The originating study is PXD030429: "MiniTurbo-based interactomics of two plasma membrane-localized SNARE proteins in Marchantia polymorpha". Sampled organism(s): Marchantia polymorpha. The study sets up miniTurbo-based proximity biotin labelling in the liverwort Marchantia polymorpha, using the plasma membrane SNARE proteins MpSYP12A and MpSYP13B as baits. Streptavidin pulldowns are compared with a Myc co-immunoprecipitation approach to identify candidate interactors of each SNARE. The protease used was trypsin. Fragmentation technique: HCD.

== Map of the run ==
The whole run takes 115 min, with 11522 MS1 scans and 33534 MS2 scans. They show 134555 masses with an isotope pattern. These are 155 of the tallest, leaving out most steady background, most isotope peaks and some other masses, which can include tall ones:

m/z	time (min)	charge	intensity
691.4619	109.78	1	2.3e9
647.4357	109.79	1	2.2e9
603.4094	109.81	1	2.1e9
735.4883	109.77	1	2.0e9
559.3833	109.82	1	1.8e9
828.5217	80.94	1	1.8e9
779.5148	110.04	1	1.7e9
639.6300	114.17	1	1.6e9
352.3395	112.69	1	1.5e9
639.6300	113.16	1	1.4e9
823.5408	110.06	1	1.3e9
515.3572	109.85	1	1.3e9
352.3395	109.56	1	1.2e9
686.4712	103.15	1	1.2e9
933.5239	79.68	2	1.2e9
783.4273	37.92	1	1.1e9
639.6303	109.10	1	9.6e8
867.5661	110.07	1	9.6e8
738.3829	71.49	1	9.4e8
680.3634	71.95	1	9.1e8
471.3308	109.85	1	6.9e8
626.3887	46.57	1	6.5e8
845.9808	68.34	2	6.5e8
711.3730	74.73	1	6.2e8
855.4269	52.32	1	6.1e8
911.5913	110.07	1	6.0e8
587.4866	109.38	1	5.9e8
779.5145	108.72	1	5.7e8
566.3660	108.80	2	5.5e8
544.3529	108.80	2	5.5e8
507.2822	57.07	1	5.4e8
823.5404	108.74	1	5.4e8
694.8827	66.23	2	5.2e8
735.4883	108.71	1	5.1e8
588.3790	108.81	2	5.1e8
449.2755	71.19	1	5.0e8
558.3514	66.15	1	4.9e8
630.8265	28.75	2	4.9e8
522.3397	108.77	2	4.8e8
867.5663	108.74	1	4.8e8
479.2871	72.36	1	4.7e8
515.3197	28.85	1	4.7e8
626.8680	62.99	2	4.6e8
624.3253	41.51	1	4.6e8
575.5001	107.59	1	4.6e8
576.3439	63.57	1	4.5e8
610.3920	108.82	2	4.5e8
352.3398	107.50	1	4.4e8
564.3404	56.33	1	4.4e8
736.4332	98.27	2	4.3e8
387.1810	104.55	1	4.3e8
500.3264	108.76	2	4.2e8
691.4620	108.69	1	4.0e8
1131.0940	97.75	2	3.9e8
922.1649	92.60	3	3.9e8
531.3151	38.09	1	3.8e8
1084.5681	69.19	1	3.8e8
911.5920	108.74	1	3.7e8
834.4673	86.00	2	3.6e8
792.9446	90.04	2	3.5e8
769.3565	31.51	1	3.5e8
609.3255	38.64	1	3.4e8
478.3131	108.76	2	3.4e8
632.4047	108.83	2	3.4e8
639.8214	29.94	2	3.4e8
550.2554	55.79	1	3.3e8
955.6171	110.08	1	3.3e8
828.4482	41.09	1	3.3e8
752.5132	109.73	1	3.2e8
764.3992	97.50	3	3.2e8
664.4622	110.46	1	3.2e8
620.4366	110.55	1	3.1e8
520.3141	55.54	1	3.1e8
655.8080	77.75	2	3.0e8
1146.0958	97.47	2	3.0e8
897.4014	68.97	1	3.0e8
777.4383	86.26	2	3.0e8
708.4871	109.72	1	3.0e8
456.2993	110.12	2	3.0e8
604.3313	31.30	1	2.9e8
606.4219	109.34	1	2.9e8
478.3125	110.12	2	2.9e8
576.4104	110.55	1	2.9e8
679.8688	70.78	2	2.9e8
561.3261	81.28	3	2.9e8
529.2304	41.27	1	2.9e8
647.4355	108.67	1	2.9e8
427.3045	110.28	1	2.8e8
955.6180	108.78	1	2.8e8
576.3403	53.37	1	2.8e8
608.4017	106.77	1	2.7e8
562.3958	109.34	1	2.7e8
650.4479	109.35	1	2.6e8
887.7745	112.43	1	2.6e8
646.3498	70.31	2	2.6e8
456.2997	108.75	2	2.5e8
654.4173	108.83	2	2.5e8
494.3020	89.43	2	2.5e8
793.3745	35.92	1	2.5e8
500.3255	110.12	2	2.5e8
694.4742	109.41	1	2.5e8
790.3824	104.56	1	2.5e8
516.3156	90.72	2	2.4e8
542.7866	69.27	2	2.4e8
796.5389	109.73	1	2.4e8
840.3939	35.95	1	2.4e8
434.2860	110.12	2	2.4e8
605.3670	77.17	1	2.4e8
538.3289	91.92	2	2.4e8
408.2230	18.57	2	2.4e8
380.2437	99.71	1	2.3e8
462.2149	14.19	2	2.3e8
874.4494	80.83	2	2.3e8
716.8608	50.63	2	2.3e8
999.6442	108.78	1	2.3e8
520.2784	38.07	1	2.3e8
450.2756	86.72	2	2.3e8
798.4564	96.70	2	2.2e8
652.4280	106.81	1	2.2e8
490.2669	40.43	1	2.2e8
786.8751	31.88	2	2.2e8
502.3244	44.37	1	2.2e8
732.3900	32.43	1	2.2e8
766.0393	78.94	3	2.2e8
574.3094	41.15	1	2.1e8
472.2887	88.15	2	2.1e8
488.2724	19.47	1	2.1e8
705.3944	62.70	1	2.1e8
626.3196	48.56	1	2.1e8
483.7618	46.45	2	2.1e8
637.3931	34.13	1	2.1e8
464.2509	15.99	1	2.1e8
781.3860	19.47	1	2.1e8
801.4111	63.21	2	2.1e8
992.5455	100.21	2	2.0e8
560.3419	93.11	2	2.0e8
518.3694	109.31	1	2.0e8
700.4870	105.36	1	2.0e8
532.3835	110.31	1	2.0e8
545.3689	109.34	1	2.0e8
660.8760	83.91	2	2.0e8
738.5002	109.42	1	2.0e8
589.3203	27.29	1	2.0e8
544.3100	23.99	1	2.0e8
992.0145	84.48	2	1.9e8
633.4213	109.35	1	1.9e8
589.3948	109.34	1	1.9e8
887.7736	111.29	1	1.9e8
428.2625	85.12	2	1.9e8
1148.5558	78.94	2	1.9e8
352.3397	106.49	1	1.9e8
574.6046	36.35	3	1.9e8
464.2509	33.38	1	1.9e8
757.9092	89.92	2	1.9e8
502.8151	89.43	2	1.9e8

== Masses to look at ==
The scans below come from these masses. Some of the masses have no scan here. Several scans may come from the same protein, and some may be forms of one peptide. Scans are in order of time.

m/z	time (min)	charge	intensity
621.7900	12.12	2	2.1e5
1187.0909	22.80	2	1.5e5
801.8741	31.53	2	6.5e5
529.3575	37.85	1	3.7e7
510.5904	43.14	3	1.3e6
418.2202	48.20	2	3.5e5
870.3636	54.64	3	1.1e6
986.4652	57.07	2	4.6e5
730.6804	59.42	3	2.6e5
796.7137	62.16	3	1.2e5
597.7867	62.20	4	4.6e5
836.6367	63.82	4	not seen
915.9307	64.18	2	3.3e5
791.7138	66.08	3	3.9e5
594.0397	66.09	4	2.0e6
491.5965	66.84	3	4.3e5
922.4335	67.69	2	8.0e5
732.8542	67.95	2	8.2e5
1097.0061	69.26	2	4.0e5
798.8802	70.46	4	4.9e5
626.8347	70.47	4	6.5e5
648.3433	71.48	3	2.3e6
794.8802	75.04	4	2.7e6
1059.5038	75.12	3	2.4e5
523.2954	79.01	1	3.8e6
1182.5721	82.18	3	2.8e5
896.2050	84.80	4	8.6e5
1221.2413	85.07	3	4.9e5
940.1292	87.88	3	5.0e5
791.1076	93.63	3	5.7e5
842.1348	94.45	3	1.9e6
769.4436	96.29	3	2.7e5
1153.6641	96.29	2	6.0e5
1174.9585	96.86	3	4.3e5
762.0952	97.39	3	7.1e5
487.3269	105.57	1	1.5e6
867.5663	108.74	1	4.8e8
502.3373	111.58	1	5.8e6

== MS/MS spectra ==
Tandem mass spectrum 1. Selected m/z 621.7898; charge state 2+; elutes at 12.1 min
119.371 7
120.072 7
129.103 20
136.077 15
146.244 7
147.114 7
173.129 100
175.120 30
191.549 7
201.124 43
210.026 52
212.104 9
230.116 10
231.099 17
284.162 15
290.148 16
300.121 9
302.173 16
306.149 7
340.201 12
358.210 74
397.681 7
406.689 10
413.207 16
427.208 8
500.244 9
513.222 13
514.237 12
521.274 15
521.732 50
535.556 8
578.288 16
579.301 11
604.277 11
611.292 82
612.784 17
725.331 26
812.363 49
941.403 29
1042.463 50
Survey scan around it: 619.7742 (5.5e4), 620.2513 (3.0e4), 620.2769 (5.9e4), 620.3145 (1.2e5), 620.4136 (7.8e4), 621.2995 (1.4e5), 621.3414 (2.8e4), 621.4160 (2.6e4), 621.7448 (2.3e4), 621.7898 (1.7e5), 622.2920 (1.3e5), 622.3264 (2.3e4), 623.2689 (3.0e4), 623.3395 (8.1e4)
Matches:
- SLTESNPSHDR - near certain
Annotation: y1 175.120, y2 290.148, y3 427.208, y4 514.237, y5 611.292, y5++ 306.149, y6 725.331, y7 812.363, y7++ 406.689, y8 941.403, y9 1042.463, y9++ 521.732, b2 201.124, b3 302.173, y7-H2O++ 397.681, y9-NH3++ 513.222, b3-H2O 284.162, b4-H2O 413.207, b5-H2O 500.244, a2 173.129, precursor-H2O++ 612.784, int NP 212.104, int TE 231.099

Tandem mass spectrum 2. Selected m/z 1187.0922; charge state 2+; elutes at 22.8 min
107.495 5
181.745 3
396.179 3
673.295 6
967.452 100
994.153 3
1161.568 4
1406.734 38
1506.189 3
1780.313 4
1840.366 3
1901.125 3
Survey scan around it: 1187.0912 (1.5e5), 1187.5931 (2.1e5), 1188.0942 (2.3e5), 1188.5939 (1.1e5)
Matches: no peptide assigned

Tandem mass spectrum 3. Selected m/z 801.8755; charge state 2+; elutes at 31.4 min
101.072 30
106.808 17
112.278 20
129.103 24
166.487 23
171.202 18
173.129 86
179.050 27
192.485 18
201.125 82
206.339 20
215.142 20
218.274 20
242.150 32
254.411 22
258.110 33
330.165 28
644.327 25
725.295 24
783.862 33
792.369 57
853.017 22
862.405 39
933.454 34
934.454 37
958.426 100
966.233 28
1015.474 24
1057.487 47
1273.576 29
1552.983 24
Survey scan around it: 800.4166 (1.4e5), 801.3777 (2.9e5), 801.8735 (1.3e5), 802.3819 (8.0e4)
Matches:
- SLESQVSNGEEHASK selected as M+1 - very likely
Annotation: y9 958.426, y10 1057.487, b2 201.125, b3 330.165, b6 644.327, y1-H2O 129.103, a2 173.129, precursor-H2O++ 792.369, imm(Q) 101.072

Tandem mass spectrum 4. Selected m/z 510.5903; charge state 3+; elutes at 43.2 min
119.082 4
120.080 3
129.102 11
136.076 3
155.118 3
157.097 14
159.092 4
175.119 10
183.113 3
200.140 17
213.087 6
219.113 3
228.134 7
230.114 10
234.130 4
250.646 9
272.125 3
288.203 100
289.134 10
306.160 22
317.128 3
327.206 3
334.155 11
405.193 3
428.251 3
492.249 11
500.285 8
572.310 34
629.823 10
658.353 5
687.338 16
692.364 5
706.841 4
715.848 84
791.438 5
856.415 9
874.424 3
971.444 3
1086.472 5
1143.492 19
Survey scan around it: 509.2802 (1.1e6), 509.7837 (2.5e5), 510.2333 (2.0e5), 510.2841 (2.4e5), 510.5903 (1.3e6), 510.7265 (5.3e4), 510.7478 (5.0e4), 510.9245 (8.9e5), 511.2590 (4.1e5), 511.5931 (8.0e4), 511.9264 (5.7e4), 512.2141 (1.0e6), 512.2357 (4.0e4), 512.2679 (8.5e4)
Matches:
- VGDDIRSEGTPDLR - near certain
Annotation: y1 175.119, y2 288.203, y4 500.285, y4++ 250.646, y6 658.353, y8 874.424, y10++ 572.310, y11++ 629.823, y12++ 687.338, y13++ 715.848, b2 157.097, b3 272.125, y8-H2O 856.415, y13-H2O++ 706.841, a2 129.102, int PD 213.087

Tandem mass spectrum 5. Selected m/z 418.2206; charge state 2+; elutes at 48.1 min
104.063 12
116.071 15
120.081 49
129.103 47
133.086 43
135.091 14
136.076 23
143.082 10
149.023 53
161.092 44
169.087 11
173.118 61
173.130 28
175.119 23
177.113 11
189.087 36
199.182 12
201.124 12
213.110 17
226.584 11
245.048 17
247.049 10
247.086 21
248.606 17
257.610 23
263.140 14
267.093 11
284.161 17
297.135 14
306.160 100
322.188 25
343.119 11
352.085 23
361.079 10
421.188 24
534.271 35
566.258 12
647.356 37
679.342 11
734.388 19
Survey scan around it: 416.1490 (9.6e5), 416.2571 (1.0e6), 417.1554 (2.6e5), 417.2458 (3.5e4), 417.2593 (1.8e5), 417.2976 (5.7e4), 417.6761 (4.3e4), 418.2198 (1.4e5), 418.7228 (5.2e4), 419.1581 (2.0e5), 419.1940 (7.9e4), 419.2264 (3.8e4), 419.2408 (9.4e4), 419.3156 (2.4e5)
Matches:
- TSLIDMR - near certain
Annotation: y1 175.119, y2 306.160, y3 421.188, y4 534.271, y5 647.356, y6 734.388, b2 189.087, b3-H2O 284.161, a2 161.092

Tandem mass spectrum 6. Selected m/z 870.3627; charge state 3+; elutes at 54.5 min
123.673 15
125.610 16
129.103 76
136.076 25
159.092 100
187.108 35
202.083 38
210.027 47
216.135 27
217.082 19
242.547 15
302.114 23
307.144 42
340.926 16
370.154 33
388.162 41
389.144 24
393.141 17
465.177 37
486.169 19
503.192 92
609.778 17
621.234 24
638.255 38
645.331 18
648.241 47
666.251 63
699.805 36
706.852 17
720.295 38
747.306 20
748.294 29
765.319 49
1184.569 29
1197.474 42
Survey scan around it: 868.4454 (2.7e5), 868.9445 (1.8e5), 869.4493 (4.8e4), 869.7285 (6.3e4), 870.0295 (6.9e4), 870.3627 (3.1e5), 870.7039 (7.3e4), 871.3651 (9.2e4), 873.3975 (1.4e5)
Matches:
- SKDFN[Deamidated]SADTEDYRETSGPWDC[Carbamidomethyl]K - toss-up
Annotation: y2 307.144, y11++ 699.805, y20++ 1197.474, b2 216.135, y1-H2O 129.103, imm(Y) 136.076, imm(W) 159.092

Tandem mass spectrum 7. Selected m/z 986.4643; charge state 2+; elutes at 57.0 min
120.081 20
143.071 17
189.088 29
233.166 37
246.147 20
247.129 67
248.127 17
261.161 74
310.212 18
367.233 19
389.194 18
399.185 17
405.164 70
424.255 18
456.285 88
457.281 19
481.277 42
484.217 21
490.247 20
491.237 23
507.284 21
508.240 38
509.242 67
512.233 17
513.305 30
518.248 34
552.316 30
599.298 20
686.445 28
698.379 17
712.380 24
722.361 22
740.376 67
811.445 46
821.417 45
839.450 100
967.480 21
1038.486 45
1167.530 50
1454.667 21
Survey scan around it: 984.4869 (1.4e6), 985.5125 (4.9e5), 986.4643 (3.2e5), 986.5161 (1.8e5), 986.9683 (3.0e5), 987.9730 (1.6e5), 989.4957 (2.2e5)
Matches:
- TSTDISTVEGAAQVQHEAQ - very likely
Annotation: y4 484.217, y9++ 491.237, y10 1038.486, y11 1167.530, y14 1454.667, b2 189.088, b4 405.164, b5 518.248, a5 490.247

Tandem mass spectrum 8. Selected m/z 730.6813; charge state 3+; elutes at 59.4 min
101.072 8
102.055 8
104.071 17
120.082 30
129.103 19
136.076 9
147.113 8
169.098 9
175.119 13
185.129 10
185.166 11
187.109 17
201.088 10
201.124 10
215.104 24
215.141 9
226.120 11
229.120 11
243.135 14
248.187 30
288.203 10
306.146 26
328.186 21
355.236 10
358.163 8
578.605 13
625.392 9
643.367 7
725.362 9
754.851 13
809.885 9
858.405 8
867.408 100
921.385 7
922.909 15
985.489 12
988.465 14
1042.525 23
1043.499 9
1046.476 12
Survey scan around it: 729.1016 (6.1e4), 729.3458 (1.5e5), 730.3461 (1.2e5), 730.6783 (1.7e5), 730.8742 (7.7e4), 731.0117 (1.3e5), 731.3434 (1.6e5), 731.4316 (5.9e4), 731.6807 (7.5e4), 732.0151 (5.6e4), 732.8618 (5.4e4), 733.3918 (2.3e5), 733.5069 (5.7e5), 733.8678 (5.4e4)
Matches:
- VDLEPQTQETKDEEMELR - very likely
Annotation: y1 175.119, y2 288.203, y7 921.385, y12++ 754.851, y14++ 867.408, y16++ 988.465, b2 215.104, b3 328.186, y13-H2O++ 809.885, y14-H2O++ 858.405, y15-H2O++ 922.909, a2 187.109, int DL-CO 201.124, int LE-CO 215.141, int PQ 226.120, int DL 229.120, int LE 243.135, int DLE 358.163, imm(Q) 101.072, imm(E) 102.055

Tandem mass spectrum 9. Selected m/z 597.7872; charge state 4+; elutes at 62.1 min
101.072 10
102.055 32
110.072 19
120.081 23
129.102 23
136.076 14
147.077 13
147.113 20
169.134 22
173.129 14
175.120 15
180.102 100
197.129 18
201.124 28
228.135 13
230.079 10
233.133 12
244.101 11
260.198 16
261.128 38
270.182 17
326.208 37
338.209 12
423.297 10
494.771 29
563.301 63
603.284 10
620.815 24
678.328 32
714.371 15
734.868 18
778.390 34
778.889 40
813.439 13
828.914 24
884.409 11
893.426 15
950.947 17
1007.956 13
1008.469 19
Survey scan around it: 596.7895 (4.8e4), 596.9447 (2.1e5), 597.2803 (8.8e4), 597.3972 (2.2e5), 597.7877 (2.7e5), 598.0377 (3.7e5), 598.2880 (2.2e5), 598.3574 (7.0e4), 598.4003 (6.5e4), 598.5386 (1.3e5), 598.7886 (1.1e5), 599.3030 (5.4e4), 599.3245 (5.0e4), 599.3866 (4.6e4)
Matches:
- LM[Oxidation]INDETSLDDHPRDQVFAR - near certain
Annotation: y1 175.120, y8++ 494.771, y9++ 563.301, y10++ 620.815, y11++ 678.328, y12++ 734.868, y13++ 778.390, y14++ 828.914, y15++ 893.426, y16++ 950.947, b2 261.128, b5 603.284, b2-CH4SO 197.129, a2 233.133, int SL-CO 173.129, int SL 201.124, int IN 228.135, int ND 230.079, imm(Q) 101.072, imm(E) 102.055, imm(H) 110.072, imm(F) 120.081, y13++ iso1 778.889

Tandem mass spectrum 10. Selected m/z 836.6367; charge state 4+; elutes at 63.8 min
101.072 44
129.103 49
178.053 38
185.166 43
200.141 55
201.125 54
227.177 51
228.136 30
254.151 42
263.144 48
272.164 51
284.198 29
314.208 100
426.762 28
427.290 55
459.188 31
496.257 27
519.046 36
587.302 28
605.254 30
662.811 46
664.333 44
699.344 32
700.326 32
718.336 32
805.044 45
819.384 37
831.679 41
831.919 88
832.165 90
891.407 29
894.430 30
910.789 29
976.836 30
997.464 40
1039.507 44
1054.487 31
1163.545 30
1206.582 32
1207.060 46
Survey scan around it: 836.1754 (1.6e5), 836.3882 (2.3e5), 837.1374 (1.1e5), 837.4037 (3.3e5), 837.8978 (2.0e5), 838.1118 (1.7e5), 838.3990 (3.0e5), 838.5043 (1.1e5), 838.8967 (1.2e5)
Matches:
- GAVNENDMVSGGSLN[Deamidated]DKTDLPTESADEVHSPR selected as M+1 - long shot
- GAVNENDMVSGGSLNDKTDLPTESADEVHSPR selected as M+2 - long shot
Deamidation and a 13C precursor both add about 1 Da.
Annotation (top candidate): y9 997.464, y12++ 662.811, y22++ 1163.545, y23++ 1207.060, y23+++ 805.044, b3 228.136, y19-NH3++ 1054.487, a2 101.072, a3 200.141

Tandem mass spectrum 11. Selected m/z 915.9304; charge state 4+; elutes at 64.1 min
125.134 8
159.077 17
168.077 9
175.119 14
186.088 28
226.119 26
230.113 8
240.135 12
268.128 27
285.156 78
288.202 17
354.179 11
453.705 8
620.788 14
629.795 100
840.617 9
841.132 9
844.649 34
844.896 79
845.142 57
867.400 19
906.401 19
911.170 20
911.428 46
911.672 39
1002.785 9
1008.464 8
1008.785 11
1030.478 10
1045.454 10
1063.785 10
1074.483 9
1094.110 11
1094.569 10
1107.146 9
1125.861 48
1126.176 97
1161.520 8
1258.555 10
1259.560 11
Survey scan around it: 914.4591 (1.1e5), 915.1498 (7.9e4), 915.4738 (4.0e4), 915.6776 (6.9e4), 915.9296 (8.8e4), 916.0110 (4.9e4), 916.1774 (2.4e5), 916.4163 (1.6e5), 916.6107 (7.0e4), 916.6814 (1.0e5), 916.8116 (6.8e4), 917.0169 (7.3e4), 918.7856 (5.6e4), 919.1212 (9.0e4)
Matches:
- QGVPQQQTC[Carbamidomethyl]DATRVDLEPQTQETKDEEMELR selected as M+1 - toss-up
Annotation: y1 175.119, y2 288.202, y14++ 867.400, y28+++ 1125.861, b2 186.088, b3 285.156, b2-H2O 168.077, b3-NH3 268.128, precursor-H2O++++ 911.170, precursor-NH3++++ 911.428, int PQQ 354.179, precursor-NH3++++ iso1 911.672

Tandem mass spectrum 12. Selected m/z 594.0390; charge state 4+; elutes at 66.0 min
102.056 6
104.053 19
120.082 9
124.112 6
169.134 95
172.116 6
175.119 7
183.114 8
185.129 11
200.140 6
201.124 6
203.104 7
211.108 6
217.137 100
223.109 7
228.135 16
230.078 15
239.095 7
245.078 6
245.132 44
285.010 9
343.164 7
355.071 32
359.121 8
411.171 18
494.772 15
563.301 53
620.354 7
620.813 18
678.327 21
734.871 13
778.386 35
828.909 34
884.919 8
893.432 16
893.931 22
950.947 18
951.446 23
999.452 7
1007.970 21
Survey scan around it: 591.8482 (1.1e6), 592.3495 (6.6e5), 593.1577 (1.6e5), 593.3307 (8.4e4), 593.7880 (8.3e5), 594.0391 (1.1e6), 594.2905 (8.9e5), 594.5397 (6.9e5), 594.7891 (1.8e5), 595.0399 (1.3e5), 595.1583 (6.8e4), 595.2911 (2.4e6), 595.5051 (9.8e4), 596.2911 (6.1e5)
Matches:
- LMINDETSLDDHPRDQVFAR selected as M+1 - near certain
Annotation: y1 175.119, y5 620.354, y8++ 494.772, y9++ 563.301, y10++ 620.813, y11++ 678.327, y12++ 734.871, y13++ 778.386, y14++ 828.909, y15++ 893.432, y16++ 950.947, y17++ 1007.970, b2 245.132, y15-NH3++ 884.919, y17-NH3++ 999.452, a2 217.137, int SL-H2O 183.114, int IN-CO 200.140, int SL 201.124, int IN 228.135, int ND 230.078, int DE 245.078, int IND 343.164, int NDE 359.121, imm(E) 102.056, imm(M) 104.053, imm(F) 120.082, y15++ iso1 893.931, y16++ iso1 951.446

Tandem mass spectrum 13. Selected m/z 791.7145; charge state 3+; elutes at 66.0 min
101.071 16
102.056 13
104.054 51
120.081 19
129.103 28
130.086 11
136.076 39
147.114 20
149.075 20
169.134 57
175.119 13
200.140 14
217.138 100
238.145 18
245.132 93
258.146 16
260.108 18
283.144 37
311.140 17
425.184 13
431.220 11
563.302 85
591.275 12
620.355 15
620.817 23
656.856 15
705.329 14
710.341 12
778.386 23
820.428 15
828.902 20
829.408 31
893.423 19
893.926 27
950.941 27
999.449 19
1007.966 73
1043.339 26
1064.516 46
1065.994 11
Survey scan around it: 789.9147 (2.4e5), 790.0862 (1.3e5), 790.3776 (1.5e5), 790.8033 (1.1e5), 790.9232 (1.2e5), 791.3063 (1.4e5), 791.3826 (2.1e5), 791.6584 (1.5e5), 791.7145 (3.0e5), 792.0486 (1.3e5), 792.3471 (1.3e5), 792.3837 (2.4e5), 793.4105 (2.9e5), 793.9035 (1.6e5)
Matches:
- LMINDETSLDDHPRDQVFAR selected as M+1 - near certain
Annotation: y1 175.119, y5 620.355, y9++ 563.302, y10++ 620.817, y13++ 778.386, y14++ 828.902, y15++ 893.423, y16++ 950.941, y17++ 1007.966, y18++ 1064.516, b2 245.132, y17-NH3++ 999.449, a2 217.138, imm(Q) 101.071, imm(E) 102.056, imm(M) 104.054, imm(F) 120.081, y14++ iso1 829.408, y15++ iso1 893.926

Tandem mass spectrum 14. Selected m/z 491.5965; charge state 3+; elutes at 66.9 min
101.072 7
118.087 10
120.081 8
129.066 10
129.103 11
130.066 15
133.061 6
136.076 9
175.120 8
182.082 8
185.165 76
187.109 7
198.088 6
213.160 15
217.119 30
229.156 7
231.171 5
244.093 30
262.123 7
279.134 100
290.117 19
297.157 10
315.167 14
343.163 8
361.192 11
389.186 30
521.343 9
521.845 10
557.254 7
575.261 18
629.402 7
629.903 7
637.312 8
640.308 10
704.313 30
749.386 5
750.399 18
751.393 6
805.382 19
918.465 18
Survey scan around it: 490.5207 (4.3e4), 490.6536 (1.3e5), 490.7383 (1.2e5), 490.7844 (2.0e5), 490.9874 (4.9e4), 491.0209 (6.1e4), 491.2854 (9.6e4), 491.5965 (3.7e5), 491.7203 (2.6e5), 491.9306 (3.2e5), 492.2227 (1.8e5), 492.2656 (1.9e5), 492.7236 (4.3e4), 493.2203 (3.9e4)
Matches:
- VIGADVLTFHDGTK - very likely
Annotation: y5++ 279.134, y7 805.382, y8 918.465, b2 213.160, y1-H2O 129.103, a2 185.165, int GAD 244.093, int GADV 343.163, imm(F) 120.081

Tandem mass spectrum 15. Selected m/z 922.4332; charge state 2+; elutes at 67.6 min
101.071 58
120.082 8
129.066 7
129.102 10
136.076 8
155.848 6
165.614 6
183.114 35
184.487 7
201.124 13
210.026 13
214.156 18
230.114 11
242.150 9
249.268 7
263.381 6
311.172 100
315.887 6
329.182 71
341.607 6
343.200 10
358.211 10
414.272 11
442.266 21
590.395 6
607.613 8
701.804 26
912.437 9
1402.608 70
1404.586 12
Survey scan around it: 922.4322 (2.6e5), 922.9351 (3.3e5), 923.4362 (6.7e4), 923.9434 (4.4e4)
Matches:
- VTQIPYDDDSDTFVTK - very likely
Annotation: y8 912.437, y12 1402.608, y12++ 701.804, b2 201.124, b3 329.182, b4 442.266, y1-H2O 129.102, b2-H2O 183.114, b3-H2O 311.172, a4 414.272, int QI-CO 214.156, int TQ 230.114, int QI 242.150, int TQI 343.200, imm(Q) 101.071, imm(F) 120.082, imm(Y) 136.076

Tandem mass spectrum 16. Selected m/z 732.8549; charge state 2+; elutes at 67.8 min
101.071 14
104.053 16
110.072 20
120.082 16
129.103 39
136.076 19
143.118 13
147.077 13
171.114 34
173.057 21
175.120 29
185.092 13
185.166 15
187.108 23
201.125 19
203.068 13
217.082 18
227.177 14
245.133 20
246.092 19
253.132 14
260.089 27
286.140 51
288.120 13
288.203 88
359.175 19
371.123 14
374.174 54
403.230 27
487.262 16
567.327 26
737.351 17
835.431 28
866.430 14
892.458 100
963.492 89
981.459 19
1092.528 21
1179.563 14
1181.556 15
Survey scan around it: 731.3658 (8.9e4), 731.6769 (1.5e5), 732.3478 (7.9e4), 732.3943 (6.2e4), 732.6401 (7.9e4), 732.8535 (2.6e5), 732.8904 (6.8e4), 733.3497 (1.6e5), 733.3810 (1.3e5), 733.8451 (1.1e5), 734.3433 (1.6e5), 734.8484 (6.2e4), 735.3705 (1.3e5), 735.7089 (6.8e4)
Matches:
- LGDSEAGTSMLDIR - near certain
Annotation: y1 175.120, y2 288.203, y3 403.230, y7 835.431, y8 892.458, y9 963.492, y10 1092.528, y11 1179.563, b2 171.114, b3 286.140, a2 143.118, int GD 173.057, int DS 203.068, int SE 217.082, int ML 245.133, int GDS 260.089, int SEA 288.120, imm(M) 104.053

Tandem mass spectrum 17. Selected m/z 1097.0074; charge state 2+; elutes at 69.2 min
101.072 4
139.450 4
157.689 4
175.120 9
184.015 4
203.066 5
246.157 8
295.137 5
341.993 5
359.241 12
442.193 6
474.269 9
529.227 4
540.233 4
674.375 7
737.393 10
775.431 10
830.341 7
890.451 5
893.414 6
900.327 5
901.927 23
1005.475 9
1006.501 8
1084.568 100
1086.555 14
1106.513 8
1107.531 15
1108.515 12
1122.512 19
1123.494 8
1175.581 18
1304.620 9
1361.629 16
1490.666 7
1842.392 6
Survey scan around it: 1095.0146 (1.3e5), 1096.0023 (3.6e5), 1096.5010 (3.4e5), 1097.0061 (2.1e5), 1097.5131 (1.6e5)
Matches:
- VSDSPSQEGEGLDDTSLDLAR selected as M+2 - near certain
Annotation: y1 175.120, y2 246.157, y3 359.241, y4 474.269, y6 674.375, y7 775.431, y8 890.451, y9 1005.475, y11 1175.581, y12 1304.620, y13 1361.629, y14 1490.666, y17++ 901.927, b8 830.341, y17-NH3++ 893.414, int PSQE 442.193

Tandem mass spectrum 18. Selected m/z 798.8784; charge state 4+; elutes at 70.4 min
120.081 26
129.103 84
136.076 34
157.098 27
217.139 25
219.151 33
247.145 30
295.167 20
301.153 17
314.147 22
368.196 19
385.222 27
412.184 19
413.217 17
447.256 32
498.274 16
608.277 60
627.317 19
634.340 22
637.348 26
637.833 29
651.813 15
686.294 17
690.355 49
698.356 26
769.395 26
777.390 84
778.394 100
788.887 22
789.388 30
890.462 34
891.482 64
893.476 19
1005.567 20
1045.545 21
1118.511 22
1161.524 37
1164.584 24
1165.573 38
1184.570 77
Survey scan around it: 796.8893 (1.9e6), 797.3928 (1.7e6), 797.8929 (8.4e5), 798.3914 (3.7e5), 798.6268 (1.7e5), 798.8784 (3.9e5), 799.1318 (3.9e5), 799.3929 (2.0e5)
Matches:
- GVNNDTGLVSGASLYDKGDLPM[Oxidation]DSAAEVHSR selected as M+1 - likely
- GVNN[Deamidated]DTGLVSGASLYDKGDLPM[Oxidation]DSAAEVHSR - long shot
- GVN[Deamidated]NDTGLVSGASLYDKGDLPM[Oxidation]DSAAEVHSR - long shot
Deamidation and a 13C precursor both add about 1 Da.
Annotation (top candidate): y4 498.274, y5 627.317, y6 698.356, y7 769.395, y10 1118.511, y11++ 608.277, y22++ 1161.524, b2 157.098, a2 129.103, int DKG 301.153, imm(Y) 136.076

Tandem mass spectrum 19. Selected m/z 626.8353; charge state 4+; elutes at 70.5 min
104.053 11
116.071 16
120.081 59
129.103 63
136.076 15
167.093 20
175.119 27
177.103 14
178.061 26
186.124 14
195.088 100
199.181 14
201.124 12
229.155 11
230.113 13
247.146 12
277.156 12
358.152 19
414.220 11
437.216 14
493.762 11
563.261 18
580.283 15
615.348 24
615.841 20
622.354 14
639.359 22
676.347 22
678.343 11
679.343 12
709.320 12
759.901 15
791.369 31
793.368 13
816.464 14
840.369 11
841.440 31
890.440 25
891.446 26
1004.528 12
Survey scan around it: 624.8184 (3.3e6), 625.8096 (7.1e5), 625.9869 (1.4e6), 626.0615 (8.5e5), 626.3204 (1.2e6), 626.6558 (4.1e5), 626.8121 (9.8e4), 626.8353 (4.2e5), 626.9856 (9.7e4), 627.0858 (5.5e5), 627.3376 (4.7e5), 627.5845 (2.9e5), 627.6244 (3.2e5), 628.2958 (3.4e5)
Matches:
- ANRPLSPYTQFPGMKPPPPPSKP - toss-up
Annotation: y1 116.071, y6 622.354, y8 816.464, y12++ 615.348, b6 639.359, b12-NH3++ 678.343, int PGMK 414.220, imm(M) 104.053, imm(F) 120.081, imm(Y) 136.076

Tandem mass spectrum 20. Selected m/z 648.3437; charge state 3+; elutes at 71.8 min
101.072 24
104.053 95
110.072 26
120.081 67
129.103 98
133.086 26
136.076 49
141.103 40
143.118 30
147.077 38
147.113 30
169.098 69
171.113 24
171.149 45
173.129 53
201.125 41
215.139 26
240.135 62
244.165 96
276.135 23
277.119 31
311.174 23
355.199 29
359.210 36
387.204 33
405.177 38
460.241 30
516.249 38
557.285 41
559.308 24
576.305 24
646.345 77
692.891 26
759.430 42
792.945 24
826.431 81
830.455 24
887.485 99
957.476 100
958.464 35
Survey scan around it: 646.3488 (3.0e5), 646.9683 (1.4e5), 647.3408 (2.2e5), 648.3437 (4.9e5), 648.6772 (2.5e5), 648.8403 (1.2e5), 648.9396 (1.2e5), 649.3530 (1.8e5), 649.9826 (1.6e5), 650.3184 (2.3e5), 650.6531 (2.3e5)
Matches:
- SIEKEAPAMVGALSVSEPK - near certain
Annotation: y1 147.113, y2 244.165, y4 460.241, y5 559.308, y6 646.345, y7 759.430, y8 830.455, y9 887.485, b2 201.125, b8 826.431, b9 957.476, b11++ 557.285, y1-H2O 129.103, y3-H2O 355.199, a2 173.129, int AP-CO 141.103, int AP 169.098, int APA 240.135, imm(M) 104.053

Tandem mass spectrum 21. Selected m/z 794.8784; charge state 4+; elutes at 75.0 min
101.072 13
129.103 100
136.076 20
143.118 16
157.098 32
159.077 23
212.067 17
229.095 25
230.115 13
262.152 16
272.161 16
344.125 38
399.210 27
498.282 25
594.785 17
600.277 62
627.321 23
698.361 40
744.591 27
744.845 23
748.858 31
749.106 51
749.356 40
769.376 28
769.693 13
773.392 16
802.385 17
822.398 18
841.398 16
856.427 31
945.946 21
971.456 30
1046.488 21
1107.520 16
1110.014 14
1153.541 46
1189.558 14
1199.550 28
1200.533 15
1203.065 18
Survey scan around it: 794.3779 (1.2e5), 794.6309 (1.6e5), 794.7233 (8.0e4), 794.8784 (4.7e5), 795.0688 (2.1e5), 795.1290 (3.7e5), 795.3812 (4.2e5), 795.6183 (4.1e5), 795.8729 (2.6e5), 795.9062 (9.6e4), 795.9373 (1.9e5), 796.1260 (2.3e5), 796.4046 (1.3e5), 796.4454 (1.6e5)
Matches:
- GVNNDTGLVSGASLYDKGDLPMDSAAEVHSR selected as M+1 - long shot
- GVNN[Deamidated]DTGLVSGASLYDKGDLPMDSAAEVHSR - long shot
- GVN[Deamidated]NDTGLVSGASLYDKGDLPMDSAAEVHSR - long shot
Deamidation and a 13C precursor both add about 1 Da.
Annotation (top candidate): y2 262.152, y3 399.210, y4 498.282, y5 627.321, y6 698.361, y8 856.427, y9 971.456, y11 1199.550, y11++ 600.277, y17++ 945.946, y21++ 1110.014, y22++ 1153.541, y23++ 1203.065, y23+++ 802.385, b2 157.098, a2 129.103, int TG 159.077, int NN 229.095, int SAA 230.115, int TGL 272.161, int PMD 344.125, imm(Y) 136.076

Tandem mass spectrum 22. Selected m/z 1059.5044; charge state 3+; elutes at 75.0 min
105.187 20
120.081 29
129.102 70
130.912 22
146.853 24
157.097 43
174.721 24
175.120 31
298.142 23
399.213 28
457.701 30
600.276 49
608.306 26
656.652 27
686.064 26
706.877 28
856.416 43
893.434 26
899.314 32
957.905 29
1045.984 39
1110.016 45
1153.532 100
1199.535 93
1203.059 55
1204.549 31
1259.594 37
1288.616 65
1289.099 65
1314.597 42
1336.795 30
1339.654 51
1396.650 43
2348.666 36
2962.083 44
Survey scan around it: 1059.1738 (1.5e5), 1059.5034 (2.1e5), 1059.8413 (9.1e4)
Matches:
- GVNNDTGLVSGASLYDKGDLPMDSAAEVHSR selected as M+1 - likely
Annotation: y1 175.120, y3 399.213, y8 856.416, y11 1199.535, y11++ 600.276, y19++ 1045.984, y21++ 1110.016, y22++ 1153.532, y23++ 1203.059, y24++ 1259.594, b2 157.097, a2 129.102

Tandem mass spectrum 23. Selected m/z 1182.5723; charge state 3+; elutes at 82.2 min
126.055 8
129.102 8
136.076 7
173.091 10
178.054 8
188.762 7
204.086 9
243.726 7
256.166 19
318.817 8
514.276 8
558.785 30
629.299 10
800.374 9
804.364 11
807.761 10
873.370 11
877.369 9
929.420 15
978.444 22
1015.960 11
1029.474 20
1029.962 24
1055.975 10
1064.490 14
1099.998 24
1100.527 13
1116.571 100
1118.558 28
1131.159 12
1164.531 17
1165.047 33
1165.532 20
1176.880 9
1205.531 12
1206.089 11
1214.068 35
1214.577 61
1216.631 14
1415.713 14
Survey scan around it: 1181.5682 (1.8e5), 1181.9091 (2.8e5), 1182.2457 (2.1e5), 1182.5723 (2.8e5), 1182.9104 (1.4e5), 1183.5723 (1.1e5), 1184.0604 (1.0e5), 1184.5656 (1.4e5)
Matches: no reliable match

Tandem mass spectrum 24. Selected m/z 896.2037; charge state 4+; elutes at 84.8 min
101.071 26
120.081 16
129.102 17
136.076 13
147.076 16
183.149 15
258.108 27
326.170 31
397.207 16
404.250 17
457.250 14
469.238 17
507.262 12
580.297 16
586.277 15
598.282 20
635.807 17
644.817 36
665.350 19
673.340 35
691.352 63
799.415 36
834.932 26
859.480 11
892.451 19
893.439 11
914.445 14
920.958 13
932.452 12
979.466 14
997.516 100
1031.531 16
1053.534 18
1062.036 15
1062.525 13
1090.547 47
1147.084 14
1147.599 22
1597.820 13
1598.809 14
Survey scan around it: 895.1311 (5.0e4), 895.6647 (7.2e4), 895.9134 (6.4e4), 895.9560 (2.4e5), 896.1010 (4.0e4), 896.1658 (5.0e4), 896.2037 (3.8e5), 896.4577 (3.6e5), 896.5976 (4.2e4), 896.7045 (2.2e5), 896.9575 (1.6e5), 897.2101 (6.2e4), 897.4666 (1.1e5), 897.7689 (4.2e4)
Matches:
- ANHPATVPGSVQEIGEPLDAPFEEHVDLQVSGLK selected as M+1 - very likely
Annotation: y4 404.250, y14 1597.820, y14++ 799.415, y15++ 834.932, y16++ 892.451, y18++ 997.516, y18+++ 665.350, y19++ 1062.036, y20++ 1090.547, y21++ 1147.084, b7 691.352, b10 932.452, b11 1031.531, b12++ 580.297, b13++ 644.817, y1-H2O 129.102, b7-H2O 673.340, b10-H2O 914.445, b11-H2O++ 507.262, b13-H2O++ 635.807, int QE 258.108, int PLD 326.170, int IGEP 397.207, int PGSVQ 469.238, int PGSVQE 598.282, imm(Q) 101.071, imm(F) 120.081

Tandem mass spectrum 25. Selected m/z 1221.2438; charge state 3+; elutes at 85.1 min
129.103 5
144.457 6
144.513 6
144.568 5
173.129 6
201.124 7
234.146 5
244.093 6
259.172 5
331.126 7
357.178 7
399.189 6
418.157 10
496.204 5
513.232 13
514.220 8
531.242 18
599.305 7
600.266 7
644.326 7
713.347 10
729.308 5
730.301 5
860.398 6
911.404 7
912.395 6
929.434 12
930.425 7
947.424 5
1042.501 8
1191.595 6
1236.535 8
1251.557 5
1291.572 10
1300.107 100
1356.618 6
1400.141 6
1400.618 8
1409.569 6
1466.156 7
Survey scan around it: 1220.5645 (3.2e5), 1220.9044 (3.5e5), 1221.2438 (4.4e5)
Matches:
- ISSNELSESLPPFSTSTSESC[Carbamidomethyl]LDAEATRLEGESK selected as M+3 - toss-up
Annotation: y2 234.146, y23++ 1251.557, y24++ 1300.107, y25++ 1356.618, y26++ 1400.141, b2 201.124, b5 531.242, b6 644.326, b8 860.398, b9 947.424, y1-H2O 129.103, y24-NH3++ 1291.572, b5-H2O 513.232, b5-NH3 514.220, b7-H2O 713.347, b9-H2O 929.434, b10-H2O 1042.501, a2 173.129, int NE 244.093, int SNE 331.126, int NEL 357.178, int SSNE 418.157

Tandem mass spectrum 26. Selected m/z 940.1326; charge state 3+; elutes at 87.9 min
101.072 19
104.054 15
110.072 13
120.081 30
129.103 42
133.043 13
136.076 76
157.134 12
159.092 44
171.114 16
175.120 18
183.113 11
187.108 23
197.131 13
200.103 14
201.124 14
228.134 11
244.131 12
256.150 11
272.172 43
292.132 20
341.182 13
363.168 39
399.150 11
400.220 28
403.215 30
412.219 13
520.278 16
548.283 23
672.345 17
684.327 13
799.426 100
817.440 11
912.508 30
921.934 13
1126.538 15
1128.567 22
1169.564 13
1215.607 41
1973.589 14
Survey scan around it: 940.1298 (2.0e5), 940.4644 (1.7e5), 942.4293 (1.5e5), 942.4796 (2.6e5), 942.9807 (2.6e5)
Matches:
- GAYAIKDGAEGPTGWQSSELPWLMPR selected as M+1 - very likely
Annotation: y1 175.120, y2 272.172, y3 403.215, y6 799.426, y6++ 400.220, y7 912.508, y9 1128.567, y10 1215.607, y11++ 672.345, b3 292.132, b4 363.168, a2 101.072, int KD 244.131, imm(M) 104.054, imm(Y) 136.076, imm(W) 159.092

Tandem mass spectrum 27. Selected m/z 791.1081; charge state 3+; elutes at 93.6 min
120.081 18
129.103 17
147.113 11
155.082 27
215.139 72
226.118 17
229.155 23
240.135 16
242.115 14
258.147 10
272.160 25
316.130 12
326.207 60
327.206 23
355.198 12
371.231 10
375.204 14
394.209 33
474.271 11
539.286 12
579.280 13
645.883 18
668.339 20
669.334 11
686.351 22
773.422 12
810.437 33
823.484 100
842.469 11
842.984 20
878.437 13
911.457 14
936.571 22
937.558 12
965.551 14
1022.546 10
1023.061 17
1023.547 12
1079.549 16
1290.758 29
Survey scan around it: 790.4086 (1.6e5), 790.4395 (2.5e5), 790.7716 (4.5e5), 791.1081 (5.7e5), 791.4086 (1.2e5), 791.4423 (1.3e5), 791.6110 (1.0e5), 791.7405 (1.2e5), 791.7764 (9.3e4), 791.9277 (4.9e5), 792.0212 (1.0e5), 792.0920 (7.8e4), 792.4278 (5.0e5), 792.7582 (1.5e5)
Matches: none found

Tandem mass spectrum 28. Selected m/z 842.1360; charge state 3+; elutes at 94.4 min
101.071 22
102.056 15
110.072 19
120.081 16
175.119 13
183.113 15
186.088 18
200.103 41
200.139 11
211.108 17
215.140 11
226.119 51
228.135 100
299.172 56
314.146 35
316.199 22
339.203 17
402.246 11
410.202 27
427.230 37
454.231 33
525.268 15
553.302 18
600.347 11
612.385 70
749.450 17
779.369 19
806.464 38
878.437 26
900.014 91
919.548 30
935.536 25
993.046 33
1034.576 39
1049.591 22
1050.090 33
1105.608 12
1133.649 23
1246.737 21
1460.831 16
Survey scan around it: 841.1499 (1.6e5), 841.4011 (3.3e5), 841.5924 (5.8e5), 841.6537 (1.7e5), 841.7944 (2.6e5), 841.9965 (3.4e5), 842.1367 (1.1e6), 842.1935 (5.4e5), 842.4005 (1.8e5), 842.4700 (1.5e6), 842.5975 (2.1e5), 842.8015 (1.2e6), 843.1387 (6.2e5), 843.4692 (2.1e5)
Matches:
- INAQLDAPQIDVLVDLGHPLLNR - near certain
Annotation: y1 175.119, y3 402.246, y5 612.385, y6 749.450, y7 806.464, y8 919.548, y9 1034.576, y10 1133.649, y11 1246.737, y13 1460.831, y16++ 900.014, y17++ 935.536, y18++ 993.046, y19++ 1049.591, b2 228.135, b3 299.172, b4 427.230, b2-NH3 211.108, b4-NH3 410.202, a2 200.139, int NA 186.088, int AQ 200.103, int PQ 226.119, int NAQ 314.146, int PQI 339.203, int PQID 454.231, int PQIDV 553.302, imm(Q) 101.071, imm(H) 110.072, y19++ iso1 1050.090

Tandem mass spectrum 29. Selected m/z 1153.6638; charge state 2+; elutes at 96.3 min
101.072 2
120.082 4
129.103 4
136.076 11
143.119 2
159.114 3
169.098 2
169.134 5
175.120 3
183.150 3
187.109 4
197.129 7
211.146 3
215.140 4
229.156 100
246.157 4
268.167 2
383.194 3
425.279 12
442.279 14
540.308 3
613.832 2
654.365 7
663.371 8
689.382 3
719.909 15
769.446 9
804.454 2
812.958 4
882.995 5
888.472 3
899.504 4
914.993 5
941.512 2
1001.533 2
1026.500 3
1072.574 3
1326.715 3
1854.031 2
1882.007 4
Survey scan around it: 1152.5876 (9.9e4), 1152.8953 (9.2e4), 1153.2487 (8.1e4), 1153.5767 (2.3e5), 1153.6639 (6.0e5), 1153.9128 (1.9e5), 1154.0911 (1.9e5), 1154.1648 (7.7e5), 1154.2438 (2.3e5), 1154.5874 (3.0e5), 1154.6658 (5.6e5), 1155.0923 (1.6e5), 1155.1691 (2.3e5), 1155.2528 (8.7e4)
Matches:
- GGGTFLRPIPETVLVSSAVPVPL - very likely
Annotation: y2 229.156, y4 425.279, y8 769.446, b7 689.382, b9 899.504, b12++ 613.832, b13++ 663.371, b14++ 719.909, b16++ 812.958, b19 1882.007, b19++ 941.512, y2-H2O 211.146, b13-H2O++ 654.365, b16-NH3++ 804.454, b18-H2O++ 882.995, int VS-CO 159.114, int VS-H2O 169.098, int VP-CO 169.134, int VS 187.109, int VP 197.129, int AVP 268.167, int PETVL 540.308, imm(F) 120.082

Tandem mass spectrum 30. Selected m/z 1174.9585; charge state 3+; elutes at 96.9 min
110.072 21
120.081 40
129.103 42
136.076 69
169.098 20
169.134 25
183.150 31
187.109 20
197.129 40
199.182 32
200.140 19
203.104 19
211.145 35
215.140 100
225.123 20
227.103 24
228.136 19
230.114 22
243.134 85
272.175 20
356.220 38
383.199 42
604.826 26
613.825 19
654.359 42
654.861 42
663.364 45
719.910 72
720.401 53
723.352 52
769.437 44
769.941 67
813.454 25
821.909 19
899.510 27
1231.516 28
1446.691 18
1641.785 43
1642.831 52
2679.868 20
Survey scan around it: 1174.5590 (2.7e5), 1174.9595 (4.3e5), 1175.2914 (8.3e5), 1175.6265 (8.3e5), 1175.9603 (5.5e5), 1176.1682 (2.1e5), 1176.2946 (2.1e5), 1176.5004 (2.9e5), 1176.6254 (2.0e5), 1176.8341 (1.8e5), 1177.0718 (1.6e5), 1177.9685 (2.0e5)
Against scan 29, this peptide measures about 1216.54 Da heavier. Recurring here: that scan's b9, b12++, b13++ and b14++. Shifted by that mass: scan 29's y4 to 1641.785 (y14 here).
Matches:
- GGGTFLRPIPETVLVSSAVPVPLELDLC[Carbamidomethyl]VSDER - toss-up
Annotation: y12++ 723.352, y14 1641.785, b9 899.510, b12++ 613.825, b13++ 663.364, b14++ 719.910, b15++ 769.437, b12-H2O++ 604.826, b13-H2O++ 654.359, b13-NH3++ 654.861, int LEL 356.220, imm(F) 120.081, b15++ iso1 769.941

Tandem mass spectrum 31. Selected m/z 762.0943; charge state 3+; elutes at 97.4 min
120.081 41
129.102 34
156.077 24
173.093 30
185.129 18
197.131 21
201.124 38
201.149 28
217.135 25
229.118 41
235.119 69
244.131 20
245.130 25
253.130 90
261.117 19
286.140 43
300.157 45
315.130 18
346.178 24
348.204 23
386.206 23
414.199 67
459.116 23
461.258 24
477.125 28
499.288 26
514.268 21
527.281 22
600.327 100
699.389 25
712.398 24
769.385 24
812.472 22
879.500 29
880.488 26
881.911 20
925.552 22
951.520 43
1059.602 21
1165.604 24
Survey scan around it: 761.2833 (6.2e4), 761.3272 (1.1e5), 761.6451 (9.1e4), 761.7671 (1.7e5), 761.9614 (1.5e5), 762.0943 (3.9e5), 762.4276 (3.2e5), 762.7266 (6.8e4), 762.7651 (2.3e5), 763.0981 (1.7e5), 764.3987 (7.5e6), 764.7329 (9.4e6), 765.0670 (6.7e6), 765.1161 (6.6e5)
Matches:
- AAIDGVPFTSVTSLLIVPHLPH - very likely
Annotation: y1 156.077, y2 253.130, y5 600.327, y6 699.389, y7 812.472, y8 925.552, y16++ 879.500, b6 527.281, y2-H2O 235.119, y3-H2O 348.204, a6 499.288, int IDG 286.140, int AID 300.157, int PFT 346.178, imm(F) 120.081

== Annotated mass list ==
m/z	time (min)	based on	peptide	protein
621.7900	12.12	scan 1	SLTESNPSHDR	Uncharacterized protein (A0A176WSZ5)
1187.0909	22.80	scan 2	not assigned	-
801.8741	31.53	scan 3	SLESQVSNGEEHASK selected as M+1	Uncharacterized protein (A0A176VII8)
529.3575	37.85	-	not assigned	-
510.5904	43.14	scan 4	VGDDIRSEGTPDLR	Rhodanese domain-containing protein (A0A176W7L3)
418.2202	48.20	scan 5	TSLIDMR	Uncharacterized protein (A0A176VII8)
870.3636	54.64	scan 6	SKDFN[Deamidated]SADTEDYRETSGPWDC[Carbamidomethyl]K (uncertain)	Uncharacterized protein (A0A176VII8), if the peptide is right
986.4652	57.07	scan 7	TSTDISTVEGAAQVQHEAQ	Uncharacterized protein (A0A176VII8)
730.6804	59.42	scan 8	VDLEPQTQETKDEEMELR	Uncharacterized protein (A0A176VII8)
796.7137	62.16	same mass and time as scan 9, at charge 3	LM[Oxidation]INDETSLDDHPRDQVFAR	Uncharacterized protein (A0A176VII8)
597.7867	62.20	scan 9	LM[Oxidation]INDETSLDDHPRDQVFAR	Uncharacterized protein (A0A176VII8)
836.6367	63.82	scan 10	GAVNENDMVSGGSLN[Deamidated]DKTDLPTESADEVHSPR selected as M+1 (only a guess)	Uncharacterized protein (A0A176VII8), if the peptide is right
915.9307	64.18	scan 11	QGVPQQQTC[Carbamidomethyl]DATRVDLEPQTQETKDEEMELR selected as M+1 (uncertain)	Uncharacterized protein (A0A176VII8), if the peptide is right
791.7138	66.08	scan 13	LMINDETSLDDHPRDQVFAR selected as M+1	Uncharacterized protein (A0A176VII8)
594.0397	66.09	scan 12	LMINDETSLDDHPRDQVFAR selected as M+1	Uncharacterized protein (A0A176VII8)
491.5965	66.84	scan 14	VIGADVLTFHDGTK	Uncharacterized protein (A0A176VII8)
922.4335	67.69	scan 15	VTQIPYDDDSDTFVTK	Rhodanese domain-containing protein (A0A176W7L3)
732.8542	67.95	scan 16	LGDSEAGTSMLDIR	Rhodanese domain-containing protein (A0A176W7L3)
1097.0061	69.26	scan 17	VSDSPSQEGEGLDDTSLDLAR selected as M+2	Uncharacterized protein (A0A176VII8)
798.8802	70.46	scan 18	GVNNDTGLVSGASLYDKGDLPM[Oxidation]DSAAEVHSR selected as M+1 (uncertain)	Uncharacterized protein (A0A176VII8)
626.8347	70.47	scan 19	ANRPLSPYTQFPGMKPPPPPSKP (uncertain)	Rhodanese domain-containing protein (A0A176W7L3), if the peptide is right
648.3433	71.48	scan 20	SIEKEAPAMVGALSVSEPK	Rhodanese domain-containing protein (A0A176W7L3)
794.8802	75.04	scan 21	GVNNDTGLVSGASLYDKGDLPMDSAAEVHSR selected as M+1 (uncertain)	Uncharacterized protein (A0A176VII8)
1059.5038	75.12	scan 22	GVNNDTGLVSGASLYDKGDLPMDSAAEVHSR selected as M+1 (uncertain)	Uncharacterized protein (A0A176VII8), if the peptide is right
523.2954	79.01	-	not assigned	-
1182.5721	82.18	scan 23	not assigned	-
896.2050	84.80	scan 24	ANHPATVPGSVQEIGEPLDAPFEEHVDLQVSGLK selected as M+1	Uncharacterized protein (A0A176VII8)
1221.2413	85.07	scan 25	ISSNELSESLPPFSTSTSESC[Carbamidomethyl]LDAEATRLEGESK selected as M+3 (uncertain)	Uncharacterized protein (A0A176VII8), if the peptide is right
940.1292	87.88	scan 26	GAYAIKDGAEGPTGWQSSELPWLMPR selected as M+1	Rhodanese domain-containing protein (A0A176W7L3)
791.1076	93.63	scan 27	not assigned	-
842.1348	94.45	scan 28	INAQLDAPQIDVLVDLGHPLLNR	Uncharacterized protein (A0A176WSZ5)
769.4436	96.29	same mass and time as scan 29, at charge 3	GGGTFLRPIPETVLVSSAVPVPL	Uncharacterized protein (A0A176VII8)
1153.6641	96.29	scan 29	GGGTFLRPIPETVLVSSAVPVPL	Uncharacterized protein (A0A176VII8)
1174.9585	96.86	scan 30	GGGTFLRPIPETVLVSSAVPVPLELDLC[Carbamidomethyl]VSDER (uncertain)	Uncharacterized protein (A0A176VII8), if the peptide is right
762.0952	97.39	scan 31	AAIDGVPFTSVTSLLIVPHLPH	Uncharacterized protein (A0A176VII8)
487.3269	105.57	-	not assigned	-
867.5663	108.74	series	likely an ethoxylated polymer, in a series 44.026 Da apart in neutral mass	-
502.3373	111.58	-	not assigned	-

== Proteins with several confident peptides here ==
- Scans 1 and 28: 2 peptides of Uncharacterized protein (AXG93_2587s1170, A0A176WSZ5). These scans cover residues 6-28 and 115-125 of its 147 residues.
- Scans 3, 5, 7, 8, 9, 12, 13, 14, 17, 18, 21, 24, 29 and 31: 11 peptides of Uncharacterized protein (AXG93_3818s1290, A0A176VII8). These scans cover residues 1048-1078, 1195-1217, 1460-1493, 1584-1604, 1809-1823, 2028-2046, 2115-2134, 2428-2449, 2484-2490, 2573-2586 and 2603-2620 of its 2740 residues. Scans 6, 10, 11, 22, 25 and 30 may belong here too.
- Scans 4, 15, 16, 20 and 26: 5 peptides of Rhodanese domain-containing protein (AXG93_115s1530, A0A176W7L3). These scans cover residues 179-206, 212-227, 264-289 and 462-480 of its 586 residues. Scan 19 may belong here too.